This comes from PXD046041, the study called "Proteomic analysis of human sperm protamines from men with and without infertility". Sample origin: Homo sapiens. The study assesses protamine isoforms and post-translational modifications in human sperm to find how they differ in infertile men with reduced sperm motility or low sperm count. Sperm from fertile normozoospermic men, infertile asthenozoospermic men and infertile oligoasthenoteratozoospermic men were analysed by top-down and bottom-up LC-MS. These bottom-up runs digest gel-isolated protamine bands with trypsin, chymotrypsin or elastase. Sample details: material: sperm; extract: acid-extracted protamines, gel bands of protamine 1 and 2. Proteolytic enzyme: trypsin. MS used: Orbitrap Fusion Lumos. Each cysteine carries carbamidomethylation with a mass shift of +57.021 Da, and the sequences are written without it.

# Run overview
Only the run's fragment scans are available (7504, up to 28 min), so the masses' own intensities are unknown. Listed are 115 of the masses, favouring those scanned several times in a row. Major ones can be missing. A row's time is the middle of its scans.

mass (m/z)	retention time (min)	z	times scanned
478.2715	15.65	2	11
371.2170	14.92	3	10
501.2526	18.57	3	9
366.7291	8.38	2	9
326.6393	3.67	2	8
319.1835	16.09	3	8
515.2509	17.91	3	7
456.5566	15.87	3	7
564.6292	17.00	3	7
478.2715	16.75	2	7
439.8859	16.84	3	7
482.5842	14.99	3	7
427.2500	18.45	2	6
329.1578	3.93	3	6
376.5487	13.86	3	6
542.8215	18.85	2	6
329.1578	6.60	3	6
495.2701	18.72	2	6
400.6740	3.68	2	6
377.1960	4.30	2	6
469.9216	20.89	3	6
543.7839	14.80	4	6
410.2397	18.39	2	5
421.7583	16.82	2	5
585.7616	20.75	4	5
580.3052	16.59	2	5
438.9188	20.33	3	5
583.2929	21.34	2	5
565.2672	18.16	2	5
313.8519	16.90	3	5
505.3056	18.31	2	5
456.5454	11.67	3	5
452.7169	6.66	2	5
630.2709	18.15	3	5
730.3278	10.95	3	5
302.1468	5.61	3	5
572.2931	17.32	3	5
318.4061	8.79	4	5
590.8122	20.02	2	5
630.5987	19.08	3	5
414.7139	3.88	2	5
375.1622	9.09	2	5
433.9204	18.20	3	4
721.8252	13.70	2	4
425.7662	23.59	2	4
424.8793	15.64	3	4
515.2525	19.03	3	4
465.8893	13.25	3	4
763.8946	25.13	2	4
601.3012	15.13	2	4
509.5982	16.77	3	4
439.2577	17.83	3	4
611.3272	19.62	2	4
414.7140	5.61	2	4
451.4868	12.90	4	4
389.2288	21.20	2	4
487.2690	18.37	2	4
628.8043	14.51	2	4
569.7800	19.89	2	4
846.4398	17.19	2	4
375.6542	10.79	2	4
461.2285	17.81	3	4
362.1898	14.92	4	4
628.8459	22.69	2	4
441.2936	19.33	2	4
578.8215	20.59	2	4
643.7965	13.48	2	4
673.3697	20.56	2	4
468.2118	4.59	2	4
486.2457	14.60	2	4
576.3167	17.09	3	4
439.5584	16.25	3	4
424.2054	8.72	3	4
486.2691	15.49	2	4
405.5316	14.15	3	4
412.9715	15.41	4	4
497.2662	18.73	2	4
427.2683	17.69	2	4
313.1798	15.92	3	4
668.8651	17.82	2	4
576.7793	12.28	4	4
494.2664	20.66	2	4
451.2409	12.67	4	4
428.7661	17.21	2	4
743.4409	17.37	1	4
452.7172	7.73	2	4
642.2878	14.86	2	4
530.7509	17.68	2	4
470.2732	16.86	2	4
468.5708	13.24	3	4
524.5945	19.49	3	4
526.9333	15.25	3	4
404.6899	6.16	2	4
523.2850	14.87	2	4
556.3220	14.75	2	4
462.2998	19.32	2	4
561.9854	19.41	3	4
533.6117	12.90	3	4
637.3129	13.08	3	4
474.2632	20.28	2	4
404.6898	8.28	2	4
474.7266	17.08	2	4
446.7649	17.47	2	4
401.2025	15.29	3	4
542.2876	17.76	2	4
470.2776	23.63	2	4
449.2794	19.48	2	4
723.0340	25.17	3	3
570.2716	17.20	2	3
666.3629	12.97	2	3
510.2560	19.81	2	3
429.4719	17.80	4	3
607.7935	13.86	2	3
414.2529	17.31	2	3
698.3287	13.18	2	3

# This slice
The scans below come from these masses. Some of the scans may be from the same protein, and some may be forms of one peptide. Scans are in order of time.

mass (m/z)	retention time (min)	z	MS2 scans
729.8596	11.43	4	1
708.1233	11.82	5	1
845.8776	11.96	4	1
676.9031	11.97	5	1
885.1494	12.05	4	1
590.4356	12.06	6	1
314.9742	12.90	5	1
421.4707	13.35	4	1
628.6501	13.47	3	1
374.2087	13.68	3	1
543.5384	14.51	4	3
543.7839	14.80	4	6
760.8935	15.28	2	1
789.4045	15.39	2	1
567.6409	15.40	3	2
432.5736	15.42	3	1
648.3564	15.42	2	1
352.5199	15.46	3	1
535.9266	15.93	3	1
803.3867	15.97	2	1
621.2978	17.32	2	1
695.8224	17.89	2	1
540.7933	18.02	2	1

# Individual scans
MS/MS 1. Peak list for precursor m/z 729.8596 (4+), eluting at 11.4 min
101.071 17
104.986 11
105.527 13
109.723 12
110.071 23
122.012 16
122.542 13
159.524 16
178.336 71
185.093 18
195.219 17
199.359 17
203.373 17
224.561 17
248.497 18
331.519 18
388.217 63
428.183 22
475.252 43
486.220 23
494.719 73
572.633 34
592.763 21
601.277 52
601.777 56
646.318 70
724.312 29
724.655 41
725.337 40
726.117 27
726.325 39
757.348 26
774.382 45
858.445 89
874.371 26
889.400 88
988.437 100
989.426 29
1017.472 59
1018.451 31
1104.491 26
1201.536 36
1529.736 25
Interpretation: IVIHHKGGQAHHGTQNPSQDQGNSPSGK 90%
Protein: Semenogelin-2 (SEMG2, Q02383)
Peak labels: y4 388.217, y5 475.252, y7 646.318, y8 774.382, y9 889.400, y10 1017.472, y11 1104.491, y12 1201.536, y12 2+ 601.277, b16 2+ 858.445, b16 3+ 572.633, y8-NH3 757.348, y12-NH3 2+ 592.763, int PS 185.093, Q immonium 101.071, H immonium 110.071, y12 2+ iso1 601.777

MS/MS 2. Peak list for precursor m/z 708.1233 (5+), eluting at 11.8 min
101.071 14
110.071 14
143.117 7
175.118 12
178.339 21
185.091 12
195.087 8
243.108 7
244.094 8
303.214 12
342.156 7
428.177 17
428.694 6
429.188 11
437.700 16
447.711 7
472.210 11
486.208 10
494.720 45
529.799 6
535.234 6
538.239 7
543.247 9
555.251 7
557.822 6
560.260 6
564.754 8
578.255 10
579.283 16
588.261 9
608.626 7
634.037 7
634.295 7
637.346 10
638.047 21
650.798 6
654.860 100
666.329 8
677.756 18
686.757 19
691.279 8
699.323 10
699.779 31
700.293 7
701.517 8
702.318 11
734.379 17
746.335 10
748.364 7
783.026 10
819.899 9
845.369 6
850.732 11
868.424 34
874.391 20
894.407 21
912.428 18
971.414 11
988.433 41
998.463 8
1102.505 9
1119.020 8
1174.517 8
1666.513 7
Interpretation: GGQAHHGTQNPSQDQGNSPSGKGLSSQCSNTEKR 90%
Protein: Semenogelin-2 (SEMG2, Q02383)
Peak labels: y1 175.118, y2 303.214, y6 734.379, y7 894.407, y7 2+ 447.711, y9 2+ 555.251, y15 2+ 819.899, y16 2+ 868.424, y16 3+ 579.283, y21 2+ 1119.020, b3 243.108, b6 588.261, b8 746.335, b9 874.391, b9 2+ 437.700, b10 988.433, b10 2+ 494.720, b11 2+ 543.247, b13 2+ 650.798, y22-NH3 2+ 1174.517, b9-H2O 2+ 428.694, b9-NH3 2+ 429.188, b10-NH3 971.414, b10-NH3 2+ 486.208, b12-NH3 2+ 578.255, int PS 185.091, int HG 195.087, int QD 244.094, int PSQD 428.177, Q immonium 101.071, H immonium 110.071

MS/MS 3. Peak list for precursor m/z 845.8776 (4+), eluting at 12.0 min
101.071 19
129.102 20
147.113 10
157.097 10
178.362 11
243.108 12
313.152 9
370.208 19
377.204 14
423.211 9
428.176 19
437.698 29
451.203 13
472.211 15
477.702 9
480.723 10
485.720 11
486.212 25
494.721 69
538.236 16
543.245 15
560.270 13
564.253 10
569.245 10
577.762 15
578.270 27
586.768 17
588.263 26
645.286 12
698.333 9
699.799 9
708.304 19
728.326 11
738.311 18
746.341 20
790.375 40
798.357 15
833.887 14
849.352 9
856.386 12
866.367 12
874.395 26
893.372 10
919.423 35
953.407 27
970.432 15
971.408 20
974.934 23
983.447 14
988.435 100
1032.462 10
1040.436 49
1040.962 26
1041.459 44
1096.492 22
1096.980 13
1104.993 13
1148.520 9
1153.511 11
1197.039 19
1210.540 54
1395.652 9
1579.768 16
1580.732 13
Against scan 2, the neutral mass is about 156.10 Da lighter. Shared peaks include scan 2's b3, b6, b8, b9, b9 2+, b10, b10 2+ and b11 2+. Moved by the same mass, divided by the ion's charge: that scan's y2 to 147.113 (y1 here), y6 to 578.270 (y5 here), y7 to 738.311 (y6 here), y16 2+ to 790.375 (y15 2+ here), y21 2+ to 1040.962 (y20 2+ here).
Interpretation: GGQAHHGTQNPSQDQGNSPSGKGLSSQCSNTEK 99%
Protein: Semenogelin-2 (SEMG2, Q02383)
Peak labels: y1 147.113, y3 377.204, y5 578.270, y6 738.311, y7 866.367, y8 953.407, y9 1040.436, y10 1153.511, y11 1210.540, y13 1395.652, y13 2+ 698.333, y15 2+ 790.375, y16 2+ 833.887, y18 2+ 919.423, y19 2+ 983.447, y20 2+ 1040.962, y21 2+ 1104.993, y22 2+ 1148.520, y23 2+ 1197.039, y23 3+ 798.357, b3 243.108, b5 451.203, b6 588.263, b7 645.286, b8 746.341, b9 874.395, b9 2+ 437.698, b10 988.435, b10 2+ 494.721, b11 2+ 543.245, b12 2+ 586.768, b14 2+ 708.304, y1-H2O 129.102, y5-H2O 560.270, y7-NH3 849.352, y19-NH3 2+ 974.934, y20-NH3 2+ 1032.462, y21-NH3 2+ 1096.492, b8-H2O 728.326, b9-H2O 856.386, b10-H2O 970.432, b10-NH3 971.408, b10-H2O 2+ 485.720, b10-NH3 2+ 486.212, b12-H2O 2+ 577.762, b14-NH3 2+ 699.799, a5 423.211, int PSQ 313.152, int PSGK 370.208, int PSQD 428.176, Q immonium 101.071, y20 2+ iso1 1041.459

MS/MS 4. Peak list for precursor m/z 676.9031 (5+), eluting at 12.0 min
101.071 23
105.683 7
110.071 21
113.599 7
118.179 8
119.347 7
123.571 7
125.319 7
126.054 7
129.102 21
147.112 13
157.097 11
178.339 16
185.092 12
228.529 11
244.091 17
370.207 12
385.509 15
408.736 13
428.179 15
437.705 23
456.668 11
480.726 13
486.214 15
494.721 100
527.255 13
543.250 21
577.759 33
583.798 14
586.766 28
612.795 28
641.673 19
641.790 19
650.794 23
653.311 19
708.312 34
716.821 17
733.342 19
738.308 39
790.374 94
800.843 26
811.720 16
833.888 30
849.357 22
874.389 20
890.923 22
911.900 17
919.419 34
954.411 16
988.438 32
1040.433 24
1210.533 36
The same neutral mass as scan 3, at another charge and at about the same time. Recurring here: that scan's b14 2+, y1, y6, y9, y11, y15 2+, y16 2+ and y18 2+.
Interpretation: GGQAHHGTQNPSQDQGNSPSGKGLSSQCSNTEK 90%
Protein: Semenogelin-2 (SEMG2, Q02383)
Peak labels: y1 147.112, y6 738.308, y9 1040.433, y11 1210.533, y15 2+ 790.374, y15 3+ 527.255, y16 2+ 833.888, y17 2+ 890.923, y18 2+ 919.419, b9 874.389, b9 2+ 437.705, b10 988.438, b10 2+ 494.721, b11 2+ 543.250, b12 2+ 586.766, b13 2+ 650.794, b14 2+ 708.312, b16 2+ 800.843, y1-H2O 129.102, y7-NH3 849.357, y14-NH3 2+ 733.342, b10-NH3 2+ 486.214, b12-H2O 2+ 577.759, b13-H2O 2+ 641.790, int PS-CO 157.097, int PS 185.092, int QD 244.091, int PSGK 370.207, int PSQD 428.179, Q immonium 101.071, H immonium 110.071

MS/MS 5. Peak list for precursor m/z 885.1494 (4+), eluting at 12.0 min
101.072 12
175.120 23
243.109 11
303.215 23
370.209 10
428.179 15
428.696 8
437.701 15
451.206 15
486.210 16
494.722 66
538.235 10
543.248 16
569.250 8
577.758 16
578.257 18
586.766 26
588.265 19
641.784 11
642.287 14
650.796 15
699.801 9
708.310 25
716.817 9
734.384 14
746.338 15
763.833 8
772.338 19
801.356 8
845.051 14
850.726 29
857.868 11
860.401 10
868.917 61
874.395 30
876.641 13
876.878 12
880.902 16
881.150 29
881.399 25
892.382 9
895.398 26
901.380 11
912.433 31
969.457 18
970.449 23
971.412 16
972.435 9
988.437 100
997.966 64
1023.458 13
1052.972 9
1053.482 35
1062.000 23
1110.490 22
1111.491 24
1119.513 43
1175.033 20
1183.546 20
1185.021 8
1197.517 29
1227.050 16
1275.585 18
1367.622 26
Relative to scan 2, this peptide measures about 0.99 Da heavier. The peaks in common include scan 2's b9, b9 2+, b10, b10 2+, b11 2+, b13 2+, y1 and y2. Shifted by that mass, divided by the ion's charge: scan 2's y7 to 895.398, y16 2+ to 868.917, y21 2+ to 1119.513.
Interpretation: GGQAHHGTQNPSQDQGNSPSGKGLSSQCSN[Deamidated]TEKR 65%; else GGQAHHGTQNPSQDQGNSPSGKGLSSQ[Deamidated]CSNTEKR 25%
The fragments leave the site open.
Protein: Semenogelin-2 (SEMG2, Q02383)
Peak labels under the best match: y1 175.120, y2 303.215, y7 895.398, y8 1023.458, y9 1110.490, y10 1197.517, y12 1367.622, y16 2+ 868.917, y17 2+ 912.433, y18 2+ 969.457, y19 2+ 997.966, y20 2+ 1062.000, y21 2+ 1119.513, y22 2+ 1183.546, y23 2+ 1227.050, y24 2+ 1275.585, y24 3+ 850.726, b3 243.109, b5 451.206, b6 588.265, b8 746.338, b9 874.395, b9 2+ 437.701, b10 988.437, b10 2+ 494.722, b11 2+ 543.248, b12 2+ 586.766, b13 2+ 650.796, b14 2+ 708.310, b15 2+ 772.338, b17 2+ 857.868, b18 2+ 901.380, y16-NH3 2+ 860.401, y20-NH3 2+ 1053.482, y22-NH3 2+ 1175.033, b9-H2O 2+ 428.696, b10-NH3 971.412, b10-NH3 2+ 486.210, b12-H2O 2+ 577.758, b12-NH3 2+ 578.257, b13-H2O 2+ 641.784, b13-NH3 2+ 642.287, b14-NH3 2+ 699.801, b15-NH3 2+ 763.833, b18-H2O 2+ 892.382, prec-NH3 4+ 880.902, int PSGK 370.209, int PSQD 428.179, Q immonium 101.072, prec-NH3 4+ iso1 881.150, prec-NH3 4+ iso2 881.399, y9 iso1 1111.491

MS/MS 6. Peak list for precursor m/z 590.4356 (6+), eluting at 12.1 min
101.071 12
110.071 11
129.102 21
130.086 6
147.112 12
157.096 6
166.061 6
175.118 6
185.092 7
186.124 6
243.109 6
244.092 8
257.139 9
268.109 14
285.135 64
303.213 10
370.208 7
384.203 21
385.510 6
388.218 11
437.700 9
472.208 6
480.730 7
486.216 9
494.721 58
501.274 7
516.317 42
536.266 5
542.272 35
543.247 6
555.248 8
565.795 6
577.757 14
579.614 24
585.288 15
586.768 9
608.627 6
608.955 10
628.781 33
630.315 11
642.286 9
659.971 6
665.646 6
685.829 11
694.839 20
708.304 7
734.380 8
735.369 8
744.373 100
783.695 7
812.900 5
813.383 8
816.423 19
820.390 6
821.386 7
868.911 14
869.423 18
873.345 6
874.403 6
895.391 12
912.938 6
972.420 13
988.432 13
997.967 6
Compared with scan 2, this peptide measures about 0.99 Da heavier. Shared peaks include scan 2's b3, b9, b9 2+, b10, b10 2+, b11 2+, y1 and y2. Shifted by that mass, divided by the ion's charge: scan 2's y6 to 735.369, y7 to 895.391, y15 2+ to 820.390, y16 2+ to 868.911, y16 3+ to 579.614.
Interpretation: GGQAHHGTQNPSQDQGNSPSGKGLSSQCSN[Deamidated]TEKR 65%; else GGQAHHGTQNPSQDQGNSPSGKGLSSQ[Deamidated]CSNTEKR 10%
The fragments leave the site open.
Protein: Semenogelin-2 (SEMG2, Q02383), if the peptide is right
Peak labels under the best match: y1 175.118, y2 303.213, y6 735.369, y7 895.391, y15 2+ 820.390, y16 2+ 868.911, y16 3+ 579.614, y17 3+ 608.627, y19 2+ 997.967, y19 3+ 665.646, b3 243.109, b9 874.403, b9 2+ 437.700, b10 988.432, b10 2+ 494.721, b11 2+ 543.247, b12 2+ 586.768, b14 2+ 708.304, y5-H2O 630.315, b10-NH3 2+ 486.216, b12-H2O 2+ 577.757, b13-NH3 2+ 642.286, int PSGK 370.208, Q immonium 101.071, H immonium 110.071

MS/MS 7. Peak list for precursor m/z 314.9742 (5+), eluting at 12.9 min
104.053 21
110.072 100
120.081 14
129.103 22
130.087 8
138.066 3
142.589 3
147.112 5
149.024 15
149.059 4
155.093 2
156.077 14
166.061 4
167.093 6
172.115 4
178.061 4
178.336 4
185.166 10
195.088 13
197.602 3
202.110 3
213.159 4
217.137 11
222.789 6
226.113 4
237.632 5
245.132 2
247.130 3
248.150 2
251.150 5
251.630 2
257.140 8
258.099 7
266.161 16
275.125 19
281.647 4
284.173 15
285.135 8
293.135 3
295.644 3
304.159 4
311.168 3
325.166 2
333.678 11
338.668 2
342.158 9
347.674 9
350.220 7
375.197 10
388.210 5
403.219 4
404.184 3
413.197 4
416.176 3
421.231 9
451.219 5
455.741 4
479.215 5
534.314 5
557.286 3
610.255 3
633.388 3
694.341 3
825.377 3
Interpretation: SKGHFHMIVIHHK 99%
Protein: Semenogelin-2 (SEMG2, Q02383)
Peak labels: y1 147.112, y2 284.173, y2 2+ 142.589, y3 421.231, y4 534.314, y5 633.388, b5 557.286, b6 694.341, b6 2+ 347.674, b7 825.377, b7 2+ 413.197, y1-H2O 129.103, y1-NH3 130.087, y2-H2O 266.161, y3-H2O 403.219, b6-H2O 2+ 338.668, b7-H2O 2+ 404.184, int GH-CO 167.093, int IV-CO 185.166, int GH 195.088, int IV 213.159, int MI-CO 217.137, int MI 245.132, int HH-CO 247.130, int IH 251.150, int HF-CO 257.140, int HH 275.125, int HF 285.135, int GHF 342.158, int VIH 350.220, int IHH 388.210, int FHM 416.176, int GHFH 479.215, M immonium 104.053, H immonium 110.072, F immonium 120.081

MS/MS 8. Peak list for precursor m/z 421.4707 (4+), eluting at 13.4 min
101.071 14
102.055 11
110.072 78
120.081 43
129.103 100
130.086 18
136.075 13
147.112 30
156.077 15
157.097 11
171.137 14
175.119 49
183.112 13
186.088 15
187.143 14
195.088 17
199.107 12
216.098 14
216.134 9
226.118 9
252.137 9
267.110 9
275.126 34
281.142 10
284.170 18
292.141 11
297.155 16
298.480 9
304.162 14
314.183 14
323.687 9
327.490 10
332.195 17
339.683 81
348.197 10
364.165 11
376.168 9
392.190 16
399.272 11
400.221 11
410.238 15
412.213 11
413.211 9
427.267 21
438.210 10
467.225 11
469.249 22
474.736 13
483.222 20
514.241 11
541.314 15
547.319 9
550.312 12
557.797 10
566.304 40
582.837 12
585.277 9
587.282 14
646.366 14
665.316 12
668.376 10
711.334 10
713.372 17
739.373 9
Interpretation: KGQLPSGSSQFPHGQK 99%
Protein: Semenogelin-2 (SEMG2, Q02383)
Peak labels: y1 147.112, y3 332.195, y4 469.249, y5 566.304, y6 713.372, b3 314.183, b4 427.267, b7 668.376, y1-H2O 129.103, y1-NH3 130.086, b3-NH3 297.155, b4-NH3 410.238, b9-NH3 2+ 413.211, a4 399.272, int PHG 292.141, Q immonium 101.071, H immonium 110.072, F immonium 120.081

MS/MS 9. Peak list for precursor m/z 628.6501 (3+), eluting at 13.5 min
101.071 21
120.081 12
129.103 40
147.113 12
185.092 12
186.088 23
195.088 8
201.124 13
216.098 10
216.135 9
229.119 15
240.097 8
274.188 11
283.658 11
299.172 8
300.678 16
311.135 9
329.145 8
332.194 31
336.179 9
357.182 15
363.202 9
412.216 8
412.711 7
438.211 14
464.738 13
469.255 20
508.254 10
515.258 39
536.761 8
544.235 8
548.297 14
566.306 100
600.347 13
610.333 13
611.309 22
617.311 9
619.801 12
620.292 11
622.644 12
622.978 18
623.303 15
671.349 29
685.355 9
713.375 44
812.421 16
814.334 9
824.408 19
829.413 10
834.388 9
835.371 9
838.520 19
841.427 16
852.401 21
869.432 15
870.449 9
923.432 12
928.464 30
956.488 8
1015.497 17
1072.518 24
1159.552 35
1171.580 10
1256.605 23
Relative to scan 8, this peptide measures about 201.07 Da heavier. The peaks in common include that scan's y1, y3, y4, y5 and y6. Moved by the same mass: that scan's b3 to 515.258 (b6 here).
Interpretation: GGSKGQLPSGSSQFPHGQK 99%
Protein: Semenogelin-2 (SEMG2, Q02383)
Peak labels: y1 147.113, y3 332.194, y4 469.255, y5 566.306, y5 2+ 283.658, y6 713.375, y7 841.427, y8 928.464, y8 2+ 464.738, y9 1015.497, y9 2+ 508.254, y10 1072.518, y10 2+ 536.761, y11 1159.552, y12 1256.605, y13 2+ 685.355, b6 515.258, b8 2+ 363.202, b9 812.421, b11 956.488, b13 1171.580, y1-H2O 129.103, y7-NH3 824.408, y7-NH3 2+ 412.711, y12-H2O 2+ 619.801, y12-NH3 2+ 620.292, b7-H2O 610.333, b7-NH3 611.309, prec-H2O 3+ 622.644, prec-NH3 3+ 622.978, int PS 185.092, int GQ 186.088, int HG 195.088, int SQ 216.098, int SK 216.135, int GQL 299.172, int PSGS 329.145, int PSGSSQ 544.235, Q immonium 101.071, F immonium 120.081

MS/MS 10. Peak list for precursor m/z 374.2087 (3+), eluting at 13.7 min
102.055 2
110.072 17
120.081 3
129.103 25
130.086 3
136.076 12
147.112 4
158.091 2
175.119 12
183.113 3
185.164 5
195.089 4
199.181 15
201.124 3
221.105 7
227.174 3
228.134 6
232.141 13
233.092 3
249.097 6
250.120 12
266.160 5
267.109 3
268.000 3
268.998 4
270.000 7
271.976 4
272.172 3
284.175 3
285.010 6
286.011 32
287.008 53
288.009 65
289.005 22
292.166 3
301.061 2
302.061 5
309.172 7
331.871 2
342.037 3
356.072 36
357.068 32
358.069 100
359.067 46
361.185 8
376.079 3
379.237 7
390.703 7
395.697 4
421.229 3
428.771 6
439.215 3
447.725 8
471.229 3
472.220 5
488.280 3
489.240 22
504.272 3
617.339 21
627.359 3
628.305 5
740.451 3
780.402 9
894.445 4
Interpretation: LLNYKQEGR 99%
Protein: Semenogelin-2 (SEMG2, Q02383)
Peak labels: y1 175.119, y2 232.141, y3 361.185, y4 489.240, y5 617.339, y5 2+ 309.172, y6 780.402, y6 2+ 390.703, y7 894.445, y7 2+ 447.725, b2 227.174, y1-NH3 158.091, y4-H2O 471.229, y4-NH3 472.220, y7-NH3 2+ 439.215, a2 199.181, E immonium 102.055, Y immonium 136.076

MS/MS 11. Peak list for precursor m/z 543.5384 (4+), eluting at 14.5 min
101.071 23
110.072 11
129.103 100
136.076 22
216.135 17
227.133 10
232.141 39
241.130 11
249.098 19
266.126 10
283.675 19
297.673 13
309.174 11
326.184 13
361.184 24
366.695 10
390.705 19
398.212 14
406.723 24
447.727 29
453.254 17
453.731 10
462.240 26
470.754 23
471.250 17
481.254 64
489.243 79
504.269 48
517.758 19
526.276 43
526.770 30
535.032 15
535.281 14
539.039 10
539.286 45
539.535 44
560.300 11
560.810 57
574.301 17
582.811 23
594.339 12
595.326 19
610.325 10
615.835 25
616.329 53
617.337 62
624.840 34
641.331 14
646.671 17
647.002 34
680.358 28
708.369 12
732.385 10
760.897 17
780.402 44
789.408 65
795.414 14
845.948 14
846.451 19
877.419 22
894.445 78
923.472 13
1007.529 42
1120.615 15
Against scan 10, this peptide measures about 1050.52 Da heavier. Recurring here: scan 10's y3, y4, y5, y5 2+, y6, y6 2+, y7 and y7 2+.
Interpretation: SKQHLGGSQQLLNYKQEGR 98%
Protein: Semenogelin-2 (SEMG2, Q02383)
Peak labels: y2 232.141, y3 361.184, y4 489.243, y5 617.337, y5 2+ 309.174, y6 780.402, y6 2+ 390.705, y7 894.445, y7 2+ 447.727, y8 1007.529, y8 2+ 504.269, y9 1120.615, y9 2+ 560.810, y10 2+ 624.840, y12 2+ 732.385, y13 2+ 760.897, y14 2+ 789.408, y15 2+ 845.948, b2 216.135, b4 481.254, b4 2+ 241.130, b5 594.339, b5 2+ 297.673, b6 2+ 326.184, b8 795.414, b8 2+ 398.212, b9 923.472, b9 2+ 462.240, b11 2+ 582.811, y7-NH3 877.419, y10-H2O 2+ 615.835, y10-NH3 2+ 616.329, y11-NH3 2+ 680.358, b9-NH3 2+ 453.731, b10-NH3 2+ 517.758, b11-NH3 2+ 574.301, prec-H2O 4+ 539.039, prec-NH3 4+ 539.286, int QH 266.126, Q immonium 101.071, H immonium 110.072, Y immonium 136.076, prec-NH3 4+ iso1 539.535, y15 2+ iso1 846.451

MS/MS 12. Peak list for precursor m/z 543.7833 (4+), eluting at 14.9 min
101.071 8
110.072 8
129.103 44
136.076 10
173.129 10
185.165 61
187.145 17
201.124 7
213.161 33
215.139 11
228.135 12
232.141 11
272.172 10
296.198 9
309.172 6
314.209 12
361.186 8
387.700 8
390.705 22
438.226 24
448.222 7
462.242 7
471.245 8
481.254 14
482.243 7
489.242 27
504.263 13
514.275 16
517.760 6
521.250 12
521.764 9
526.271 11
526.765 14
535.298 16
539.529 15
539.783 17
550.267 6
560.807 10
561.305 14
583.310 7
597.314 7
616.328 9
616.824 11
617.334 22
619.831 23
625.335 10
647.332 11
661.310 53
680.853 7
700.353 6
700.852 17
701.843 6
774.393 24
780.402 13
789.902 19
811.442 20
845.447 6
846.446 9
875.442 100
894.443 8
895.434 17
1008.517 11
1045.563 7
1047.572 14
Compared with scan 11, this peptide measures about 0.98 Da heavier. The peaks in common include scan 11's b9 2+, y2, y3, y4, y5, y5 2+, y6 and y6 2+. Shifted by that mass, divided by the ion's charge: scan 11's y7 to 895.434, y7 2+ to 448.222, y8 to 1008.517, y9 2+ to 561.305, y10 2+ to 625.335.
Interpretation: SKQHLGGSQQLLN[Deamidated]YKQEGR 95%
Protein: Semenogelin-2 (SEMG2, Q02383)
Peak labels: y2 232.141, y3 361.186, y4 489.242, y5 617.334, y5 2+ 309.172, y6 780.402, y6 2+ 390.705, y7 895.434, y7 2+ 448.222, y8 1008.517, y9 2+ 561.305, y10 2+ 625.335, y14 2+ 789.902, y15 2+ 846.446, b4 481.254, b9 2+ 462.242, b10 2+ 526.271, y10-H2O 2+ 616.328, y10-NH3 2+ 616.824, y11-NH3 2+ 680.853, b10-NH3 2+ 517.760, prec-NH3 4+ 539.529, int LGG 228.135, Q immonium 101.071, H immonium 110.072, Y immonium 136.076, prec-NH3 4+ iso1 539.783

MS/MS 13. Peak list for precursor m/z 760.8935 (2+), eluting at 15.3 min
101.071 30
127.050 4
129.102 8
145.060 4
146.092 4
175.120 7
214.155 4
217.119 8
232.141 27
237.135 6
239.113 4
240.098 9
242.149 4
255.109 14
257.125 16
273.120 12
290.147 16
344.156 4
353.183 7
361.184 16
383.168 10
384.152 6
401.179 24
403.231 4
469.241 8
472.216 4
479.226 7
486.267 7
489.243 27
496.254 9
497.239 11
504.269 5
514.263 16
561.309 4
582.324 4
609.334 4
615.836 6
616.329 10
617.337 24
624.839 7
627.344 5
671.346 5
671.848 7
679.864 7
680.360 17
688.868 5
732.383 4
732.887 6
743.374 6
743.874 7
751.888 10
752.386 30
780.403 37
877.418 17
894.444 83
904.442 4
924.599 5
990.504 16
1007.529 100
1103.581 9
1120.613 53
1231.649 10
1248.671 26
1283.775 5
Against scan 10, the neutral mass is about 400.17 Da heavier. Shared peaks include scan 10's y1, y2, y3, y4, y5, y6 and y7. Moved by the same mass: that scan's b2 to 627.344 (b6 here).
Interpretation: GSQQLLNYKQEGR 99%
Protein: Semenogelin-2 (SEMG2, Q02383)
Peak labels: y1 175.120, y2 232.141, y3 361.184, y4 489.243, y5 617.337, y6 780.403, y7 894.444, y8 1007.529, y8 2+ 504.269, y9 1120.613, y10 1248.671, y10 2+ 624.839, y11 2+ 688.868, y12 2+ 732.383, b2 145.060, b3 273.120, b4 401.179, b5 514.263, b6 627.344, y3-NH3 344.156, y4-NH3 472.216, y7-NH3 877.418, y8-NH3 990.504, y9-NH3 1103.581, y10-NH3 1231.649, y10-H2O 2+ 615.836, y10-NH3 2+ 616.329, y11-H2O 2+ 679.864, y11-NH3 2+ 680.360, b2-H2O 127.050, b3-H2O 255.109, b4-H2O 383.168, b4-NH3 384.152, b5-H2O 496.254, b5-NH3 497.239, b6-H2O 609.334, a5 486.267, prec-H2O 2+ 751.888, prec-NH3 2+ 752.386, int QL-CO 214.155, int QL 242.149, int QQ 257.125, Q immonium 101.071, y12 2+ iso1 732.887

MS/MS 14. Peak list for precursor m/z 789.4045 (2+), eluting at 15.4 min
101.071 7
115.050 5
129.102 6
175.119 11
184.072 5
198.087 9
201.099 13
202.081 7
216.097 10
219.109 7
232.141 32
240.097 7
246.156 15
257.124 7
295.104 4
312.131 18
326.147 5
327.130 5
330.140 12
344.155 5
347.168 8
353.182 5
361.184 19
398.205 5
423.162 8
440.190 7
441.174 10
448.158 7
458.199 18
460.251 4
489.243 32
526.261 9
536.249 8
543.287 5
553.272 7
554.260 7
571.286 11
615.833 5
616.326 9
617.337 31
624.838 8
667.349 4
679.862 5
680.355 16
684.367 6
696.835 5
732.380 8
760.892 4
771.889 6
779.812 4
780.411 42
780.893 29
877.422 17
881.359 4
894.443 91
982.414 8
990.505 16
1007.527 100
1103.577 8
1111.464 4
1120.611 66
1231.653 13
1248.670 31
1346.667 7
Against scan 13, the neutral mass is about 57.02 Da heavier. The peaks in common include scan 13's y5, y6, y7, y8, y9, y10, y10 2+ and y12 2+. Moved by the same mass: that scan's b2 to 202.081 (b3 here), b3 to 330.140 (b4 here), b4 to 458.199 (b5 here), b5 to 571.286 (b6 here), b6 to 684.367 (b7 here).
Interpretation: GGSQQLLNYKQEGR 99%
Protein: Semenogelin-2 (SEMG2, Q02383)
Peak labels: y1 175.119, y2 232.141, y3 361.184, y4 489.243, y5 617.337, y6 780.411, y7 894.443, y8 1007.527, y9 1120.611, y10 1248.670, y10 2+ 624.838, y12 2+ 732.380, y13 2+ 760.892, b2 115.050, b3 202.081, b4 330.140, b5 458.199, b6 571.286, b7 684.367, b12 1346.667, y3-NH3 344.155, y7-NH3 877.422, y8-NH3 990.505, y9-NH3 1103.577, y10-NH3 1231.653, y10-H2O 2+ 615.833, y10-NH3 2+ 616.326, y11-H2O 2+ 679.862, y11-NH3 2+ 680.355, b3-H2O 184.072, b4-H2O 312.131, b5-H2O 440.190, b5-NH3 441.174, b6-H2O 553.272, b6-NH3 554.260, b7-NH3 667.349, a6 543.287, prec-NH3 2+ 780.893, int SQ-H2O 198.087, int SQ 216.097, int QQ 257.124, Q immonium 101.071

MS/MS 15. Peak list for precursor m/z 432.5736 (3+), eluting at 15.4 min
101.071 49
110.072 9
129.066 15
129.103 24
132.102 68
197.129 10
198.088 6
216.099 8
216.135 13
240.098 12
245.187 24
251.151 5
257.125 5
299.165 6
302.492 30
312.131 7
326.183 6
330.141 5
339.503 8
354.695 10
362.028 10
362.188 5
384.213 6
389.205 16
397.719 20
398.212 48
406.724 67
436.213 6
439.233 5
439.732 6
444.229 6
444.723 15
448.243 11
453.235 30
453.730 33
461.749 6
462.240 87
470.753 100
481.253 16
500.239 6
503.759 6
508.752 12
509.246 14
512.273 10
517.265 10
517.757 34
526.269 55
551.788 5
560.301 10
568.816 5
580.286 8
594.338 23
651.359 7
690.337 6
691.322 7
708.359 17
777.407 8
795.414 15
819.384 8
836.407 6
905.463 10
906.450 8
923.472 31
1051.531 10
Compared with scan 11, this peptide measures about 875.43 Da lighter. Shared peaks include that scan's b2, b4, b5, b6 2+, b8, b8 2+, b9 and b9 2+. Moved by the same mass: scan 11's y8 to 132.102 (y1 here), y9 to 245.187 (y2 here).
Interpretation: SKQHLGGSQQLL 99%
Protein: Semenogelin-2 (SEMG2, Q02383)
Peak labels: y1 132.102, y2 245.187, b2 216.135, b4 481.253, b5 594.338, b6 651.359, b6 2+ 326.183, b7 2+ 354.695, b8 795.414, b8 2+ 398.212, b9 923.472, b9 2+ 462.240, b10 1051.531, b10 2+ 526.269, b8-H2O 777.407, b8-H2O 2+ 389.205, b9-H2O 905.463, b9-NH3 906.450, b9-H2O 2+ 453.235, b9-NH3 2+ 453.730, b10-H2O 2+ 517.265, b10-NH3 2+ 517.757, int SQ-H2O 198.088, int SQ 216.099, int HL 251.151, int QQ 257.125, int GGSQ 330.141, Q immonium 101.071, H immonium 110.072

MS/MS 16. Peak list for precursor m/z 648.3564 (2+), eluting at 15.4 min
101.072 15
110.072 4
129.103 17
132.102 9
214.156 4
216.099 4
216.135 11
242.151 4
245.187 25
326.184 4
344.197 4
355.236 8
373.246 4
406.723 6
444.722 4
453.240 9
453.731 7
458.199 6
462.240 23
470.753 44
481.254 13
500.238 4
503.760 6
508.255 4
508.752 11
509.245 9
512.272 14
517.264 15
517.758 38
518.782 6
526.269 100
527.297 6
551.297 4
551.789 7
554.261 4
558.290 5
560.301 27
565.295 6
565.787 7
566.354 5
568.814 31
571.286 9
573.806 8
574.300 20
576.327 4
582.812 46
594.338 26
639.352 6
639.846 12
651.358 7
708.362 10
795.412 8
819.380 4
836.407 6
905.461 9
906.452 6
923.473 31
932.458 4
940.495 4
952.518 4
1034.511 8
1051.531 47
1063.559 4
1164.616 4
The same neutral mass as scan 15, at another charge and at about the same time. Recurring here: scan 15's b6 2+, b8, b9, b9 2+, b10, b10 2+, y1 and y2.
Interpretation: SKQHLGGSQQLL 99%
Protein: Semenogelin-2 (SEMG2, Q02383)
Peak labels: y1 132.102, y2 245.187, y3 373.246, y9 952.518, b2 216.135, b3 344.197, b4 481.254, b5 594.338, b6 651.358, b6 2+ 326.184, b8 795.412, b9 923.473, b9 2+ 462.240, b10 1051.531, b10 2+ 526.269, b11 1164.616, b11 2+ 582.812, y3-H2O 355.236, y10-NH3 1063.559, b5-H2O 576.327, b9-H2O 905.461, b9-NH3 906.452, b9-NH3 2+ 453.731, b10-NH3 1034.511, b10-H2O 2+ 517.264, b10-NH3 2+ 517.758, b11-H2O 2+ 573.806, b11-NH3 2+ 574.300, prec-H2O 2+ 639.352, prec-NH3 2+ 639.846, int QL-CO 214.156, int SQ 216.099, int QL 242.151, Q immonium 101.072, H immonium 110.072

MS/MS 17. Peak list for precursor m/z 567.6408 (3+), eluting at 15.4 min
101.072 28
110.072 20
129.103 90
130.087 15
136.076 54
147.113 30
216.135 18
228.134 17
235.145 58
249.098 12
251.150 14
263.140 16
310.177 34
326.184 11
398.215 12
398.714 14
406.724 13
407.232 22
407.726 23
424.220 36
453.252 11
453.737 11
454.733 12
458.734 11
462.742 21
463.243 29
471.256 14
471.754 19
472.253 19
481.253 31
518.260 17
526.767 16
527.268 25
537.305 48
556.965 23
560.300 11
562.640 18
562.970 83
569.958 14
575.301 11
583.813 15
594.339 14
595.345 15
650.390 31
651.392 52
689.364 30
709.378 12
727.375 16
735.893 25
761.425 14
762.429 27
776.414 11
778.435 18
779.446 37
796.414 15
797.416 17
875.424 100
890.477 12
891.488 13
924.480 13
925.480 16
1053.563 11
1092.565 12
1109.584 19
Against scan 15, the neutral mass is about 405.20 Da heavier. The peaks in common include that scan's b2, b4, b5, b6 2+ and b8 2+. Moved by the same mass: that scan's y1 to 537.305 (y4 here), y2 to 650.390 (y5 here).
Interpretation: SKQHLGGSQQLLNYK 99%
Protein: Semenogelin-2 (SEMG2, Q02383)
Peak labels: y1 147.113, y2 310.177, y3 424.220, y4 537.305, y5 650.390, b2 216.135, b4 481.253, b5 594.339, b6 2+ 326.184, b8 2+ 398.215, y1-H2O 129.103, y1-NH3 130.087, y6-NH3 761.425, b4-H2O 463.243, int LGG 228.134, Q immonium 101.072, H immonium 110.072, Y immonium 136.076

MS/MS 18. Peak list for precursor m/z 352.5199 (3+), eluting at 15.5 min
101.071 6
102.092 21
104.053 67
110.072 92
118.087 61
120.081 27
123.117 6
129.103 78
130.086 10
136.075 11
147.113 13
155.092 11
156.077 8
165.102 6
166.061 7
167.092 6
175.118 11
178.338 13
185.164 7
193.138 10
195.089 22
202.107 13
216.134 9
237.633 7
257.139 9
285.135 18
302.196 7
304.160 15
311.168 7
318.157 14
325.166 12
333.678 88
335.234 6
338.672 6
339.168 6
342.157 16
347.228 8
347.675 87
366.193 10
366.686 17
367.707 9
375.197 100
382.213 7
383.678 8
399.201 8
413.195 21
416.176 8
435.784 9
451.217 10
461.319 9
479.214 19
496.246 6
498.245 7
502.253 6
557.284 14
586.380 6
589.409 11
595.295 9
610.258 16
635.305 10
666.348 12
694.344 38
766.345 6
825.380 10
Compared with scan 7, this peptide measures about 515.30 Da lighter. Shared peaks include scan 7's b5, b6, b6 2+, b7 and b7 2+. Moved by the same mass: that scan's y5 to 118.087 (y1 here).
Interpretation: SKGHFHMIV 95%
Protein: Semenogelin-2 (SEMG2, Q02383)
Peak labels: y1 118.087, b2 216.134, b5 557.284, b6 694.344, b6 2+ 347.675, b7 825.380, b7 2+ 413.195, b6-H2O 2+ 338.672, a6 666.348, int GHF 342.157, int FHM 416.176, int GHFH 479.214, M immonium 104.053, H immonium 110.072, F immonium 120.081

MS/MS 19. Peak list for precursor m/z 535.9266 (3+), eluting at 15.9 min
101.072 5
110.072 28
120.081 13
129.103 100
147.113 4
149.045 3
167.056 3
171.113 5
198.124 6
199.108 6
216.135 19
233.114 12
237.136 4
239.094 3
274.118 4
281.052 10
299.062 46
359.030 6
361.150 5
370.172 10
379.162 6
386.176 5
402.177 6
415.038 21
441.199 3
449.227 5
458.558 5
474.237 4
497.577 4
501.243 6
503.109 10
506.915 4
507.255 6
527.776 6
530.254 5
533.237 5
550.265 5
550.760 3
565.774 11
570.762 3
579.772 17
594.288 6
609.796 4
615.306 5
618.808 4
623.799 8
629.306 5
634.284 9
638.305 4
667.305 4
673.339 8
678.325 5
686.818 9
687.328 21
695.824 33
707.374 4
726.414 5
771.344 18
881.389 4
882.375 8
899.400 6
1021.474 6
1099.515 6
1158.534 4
Interpretation: SKGSFSIQHTYHVD 99%
Protein: Semenogelin-2 (SEMG2, Q02383)
Peak labels: y2 233.114, y3 370.172, y4 533.237, y5 634.284, y6 771.344, y6 2+ 386.176, y7 899.400, y9 1099.515, y9 2+ 550.265, y10 2+ 623.799, y11 2+ 667.305, y12 2+ 695.824, y13 3+ 506.915, b2 216.135, b5 507.255, b6 594.288, b7 707.374, b11 2+ 618.808, b12 2+ 687.328, y7-H2O 881.389, y7-NH3 882.375, y7-H2O 2+ 441.199, y12-H2O 2+ 686.818, b2-H2O 198.124, b2-NH3 199.108, b11-H2O 2+ 609.796, b12-H2O 2+ 678.325, prec-NH3 3+ 530.254, int HV 237.136, int GSFS 379.162, int HTY 402.177, int TYHV 501.243, Q immonium 101.072, H immonium 110.072, F immonium 120.081

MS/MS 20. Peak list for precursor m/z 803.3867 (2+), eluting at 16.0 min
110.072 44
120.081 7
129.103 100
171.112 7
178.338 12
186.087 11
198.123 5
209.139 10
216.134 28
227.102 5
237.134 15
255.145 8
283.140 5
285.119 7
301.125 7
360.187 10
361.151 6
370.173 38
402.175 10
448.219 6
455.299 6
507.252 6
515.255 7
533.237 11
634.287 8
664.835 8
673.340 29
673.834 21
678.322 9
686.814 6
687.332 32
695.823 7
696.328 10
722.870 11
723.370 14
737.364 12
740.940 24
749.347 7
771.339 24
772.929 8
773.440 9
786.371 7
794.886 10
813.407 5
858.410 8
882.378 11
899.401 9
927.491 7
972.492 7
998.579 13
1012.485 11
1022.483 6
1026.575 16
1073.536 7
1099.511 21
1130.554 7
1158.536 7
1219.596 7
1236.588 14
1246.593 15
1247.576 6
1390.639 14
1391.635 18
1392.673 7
Same neutral mass as scan 19, in a different charge state and at about the same time. Shared peaks include scan 19's b12 2+, y3, y4, y5, y6, y7, y9 and y12 2+.
Interpretation: SKGSFSIQHTYHVD 99%
Protein: Semenogelin-2 (SEMG2, Q02383)
Peak labels: y3 370.173, y4 533.237, y5 634.287, y6 771.339, y7 899.401, y8 1012.485, y9 1099.511, y10 1246.593, y12 1390.639, y12 2+ 695.823, b2 216.134, b4 360.187, b5 507.252, b9 972.492, b10 1073.536, b11 1236.588, b12 2+ 687.332, y7-NH3 882.378, y12-H2O 2+ 686.814, b2-H2O 198.123, b3-H2O 255.145, b12-H2O 2+ 678.322, int HV-CO 209.139, int HV 237.134, int HTY 402.175, H immonium 110.072, F immonium 120.081, y12 2+ iso1 696.328, y12 iso1 1391.635

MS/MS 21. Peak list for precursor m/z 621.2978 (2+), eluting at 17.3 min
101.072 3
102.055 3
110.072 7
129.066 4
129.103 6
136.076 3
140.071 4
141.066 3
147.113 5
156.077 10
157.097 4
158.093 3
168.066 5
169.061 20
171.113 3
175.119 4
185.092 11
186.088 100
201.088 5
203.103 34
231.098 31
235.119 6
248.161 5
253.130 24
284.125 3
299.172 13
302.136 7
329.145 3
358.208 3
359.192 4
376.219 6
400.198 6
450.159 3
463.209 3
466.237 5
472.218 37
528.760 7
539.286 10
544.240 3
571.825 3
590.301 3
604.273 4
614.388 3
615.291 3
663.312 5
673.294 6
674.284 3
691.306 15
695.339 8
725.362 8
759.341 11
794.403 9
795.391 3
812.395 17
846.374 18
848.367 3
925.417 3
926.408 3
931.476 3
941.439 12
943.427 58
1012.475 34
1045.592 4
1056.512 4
Interpretation: GQLPSGSSQFPH 99%
Protein: Semenogelin-2 (SEMG2, Q02383)
Peak labels: y1 156.077, y2 253.130, y3 400.198, y5 615.291, y7 759.341, y8 846.374, y9 943.427, y9 2+ 472.218, y10 1056.512, y10 2+ 528.760, b2 186.088, b3 299.172, y2-H2O 235.119, y9-H2O 925.417, y9-NH3 926.408, y9-H2O 2+ 463.209, b2-NH3 169.061, a2 158.093, int PS-CO 157.097, int PS 185.092, int PSGS 329.145, int PSGSSQ 544.240, Q immonium 101.072, H immonium 110.072

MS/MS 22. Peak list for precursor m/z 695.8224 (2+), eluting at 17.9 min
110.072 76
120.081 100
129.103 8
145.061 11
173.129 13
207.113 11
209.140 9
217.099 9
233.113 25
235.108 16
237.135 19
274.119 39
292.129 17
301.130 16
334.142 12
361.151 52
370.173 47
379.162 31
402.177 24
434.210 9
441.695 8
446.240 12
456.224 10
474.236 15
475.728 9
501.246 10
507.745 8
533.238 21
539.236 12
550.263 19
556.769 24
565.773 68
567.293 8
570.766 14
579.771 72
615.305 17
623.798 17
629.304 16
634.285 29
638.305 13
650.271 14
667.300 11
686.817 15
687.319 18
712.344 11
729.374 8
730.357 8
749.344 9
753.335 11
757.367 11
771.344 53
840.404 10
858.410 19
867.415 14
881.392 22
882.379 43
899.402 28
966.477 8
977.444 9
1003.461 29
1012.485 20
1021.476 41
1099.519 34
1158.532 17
Compared with scan 19, the neutral mass is about 215.13 Da lighter. Recurring here: that scan's y3, y4, y5, y6, y7, y9, y9 2+ and y10 2+. Moved by the same mass, divided by the ion's charge: scan 19's b5 to 292.129 (b3 here), b6 to 379.162 (b4 here), b12 2+ to 579.771 (b10 2+ here).
Interpretation: GSFSIQHTYHVD 99%
Protein: Semenogelin-2 (SEMG2, Q02383)
Peak labels: y2 233.113, y3 370.173, y4 533.238, y5 634.285, y6 771.344, y7 899.402, y8 1012.485, y9 1099.519, y9 2+ 550.263, y10 2+ 623.798, b2 145.061, b3 292.129, b4 379.162, b7 757.367, b8 858.410, b9 1021.476, b10 1158.532, b10 2+ 579.771, b11 2+ 629.304, y6-H2O 753.335, y7-H2O 881.392, y7-NH3 882.379, y7-NH3 2+ 441.695, b3-H2O 274.119, b4-H2O 361.151, b5-H2O 474.236, b8-H2O 840.404, b9-H2O 1003.461, b10-H2O 2+ 570.766, a7 729.374, prec-H2O 2+ 686.817, int SF-CO 207.113, int HV-CO 209.140, int SF-H2O 217.099, int SF 235.108, int HV 237.135, int YH 301.130, int HTY 402.177, int TYHV 501.246, int HTYH 539.236, H immonium 110.072, F immonium 120.081, prec-H2O 2+ iso1 687.319

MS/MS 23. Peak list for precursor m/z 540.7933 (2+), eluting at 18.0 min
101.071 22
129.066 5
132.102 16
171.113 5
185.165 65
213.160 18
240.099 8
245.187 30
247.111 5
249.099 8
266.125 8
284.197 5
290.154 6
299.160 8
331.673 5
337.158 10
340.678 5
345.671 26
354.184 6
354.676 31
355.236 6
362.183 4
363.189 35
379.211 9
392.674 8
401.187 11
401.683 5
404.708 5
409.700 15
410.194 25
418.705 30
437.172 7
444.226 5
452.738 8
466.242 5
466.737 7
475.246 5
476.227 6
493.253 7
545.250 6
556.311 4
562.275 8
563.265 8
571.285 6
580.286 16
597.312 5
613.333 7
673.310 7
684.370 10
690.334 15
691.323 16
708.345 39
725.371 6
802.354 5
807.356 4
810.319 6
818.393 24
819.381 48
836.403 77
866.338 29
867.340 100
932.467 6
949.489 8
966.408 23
Relative to scan 16, this peptide measures about 215.13 Da lighter. The peaks in common include scan 16's y1 and y2. Moved by the same mass, divided by the ion's charge: that scan's b4 to 266.125 (b2 here), b5 to 379.211 (b3 here), b8 to 580.286 (b6 here), b9 to 708.345 (b7 here), b9 2+ to 354.676 (b7 2+ here).
Interpretation: QHLGGSQQLL 99%
Protein: Semenogelin-2 (SEMG2, Q02383)
Peak labels: y1 132.102, y2 245.187, b2 266.125, b3 379.211, b5 493.253, b6 580.286, b7 708.345, b7 2+ 354.676, b8 836.403, b8 2+ 418.705, b9 949.489, b9 2+ 475.246, y3-H2O 355.236, y7-H2O 684.370, b2-NH3 249.099, b3-NH3 362.183, b5-NH3 476.227, b6-H2O 562.275, b6-NH3 563.265, b7-H2O 690.334, b7-NH3 691.323, b7-H2O 2+ 345.671, b8-H2O 818.393, b8-NH3 819.381, b8-H2O 2+ 409.700, b8-NH3 2+ 410.194, b9-NH3 932.467, b9-H2O 2+ 466.242, b9-NH3 2+ 466.737, a1 101.071, int LG 171.113

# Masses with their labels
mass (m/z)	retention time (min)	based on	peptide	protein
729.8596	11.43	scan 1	IVIHHKGGQAHHGTQNPSQDQGNSPSGK	SEMG2
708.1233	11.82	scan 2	GGQAHHGTQNPSQDQGNSPSGKGLSSQCSNTEKR	SEMG2
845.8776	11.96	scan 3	GGQAHHGTQNPSQDQGNSPSGKGLSSQCSNTEK	SEMG2
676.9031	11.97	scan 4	GGQAHHGTQNPSQDQGNSPSGKGLSSQCSNTEK	SEMG2
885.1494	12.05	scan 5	GGQAHHGTQNPSQDQGNSPSGKGLSSQCSN[Deamidated]TEKR (site uncertain)	SEMG2
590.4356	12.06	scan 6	GGQAHHGTQNPSQDQGNSPSGKGLSSQCSN[Deamidated]TEKR (uncertain)	SEMG2, if the peptide is right
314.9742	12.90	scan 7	SKGHFHMIVIHHK	SEMG2
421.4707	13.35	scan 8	KGQLPSGSSQFPHGQK	SEMG2
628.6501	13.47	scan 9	GGSKGQLPSGSSQFPHGQK	SEMG2
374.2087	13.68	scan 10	LLNYKQEGR	SEMG2
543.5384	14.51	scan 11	SKQHLGGSQQLLNYKQEGR	SEMG2
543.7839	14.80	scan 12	SKQHLGGSQQLLN[Deamidated]YKQEGR	SEMG2
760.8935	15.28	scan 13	GSQQLLNYKQEGR	SEMG2
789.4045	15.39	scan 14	GGSQQLLNYKQEGR	SEMG2
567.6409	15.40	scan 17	SKQHLGGSQQLLNYK	SEMG2
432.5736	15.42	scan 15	SKQHLGGSQQLL	SEMG2
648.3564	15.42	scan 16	SKQHLGGSQQLL	SEMG2
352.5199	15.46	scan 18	SKGHFHMIV	SEMG2
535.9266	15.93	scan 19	SKGSFSIQHTYHVD	SEMG2
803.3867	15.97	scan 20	SKGSFSIQHTYHVD	SEMG2
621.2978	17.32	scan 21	GQLPSGSSQFPH	SEMG2
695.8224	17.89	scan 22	GSFSIQHTYHVD	SEMG2
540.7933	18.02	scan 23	QHLGGSQQLL	SEMG2

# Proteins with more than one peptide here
- Scans 1, 2, 3, 4, 5, 7, 8, 9, 10, 11, 12, 13, 14, 15, 16, 17, 18, 19, 20, 21, 22 and 23: 17 peptides of Semenogelin-2 (SEMG2, Q02383). These scans cover residues 26-44, 59-72, 96-114 and 119-165 of its 582 residues. Scan 6 may belong here too.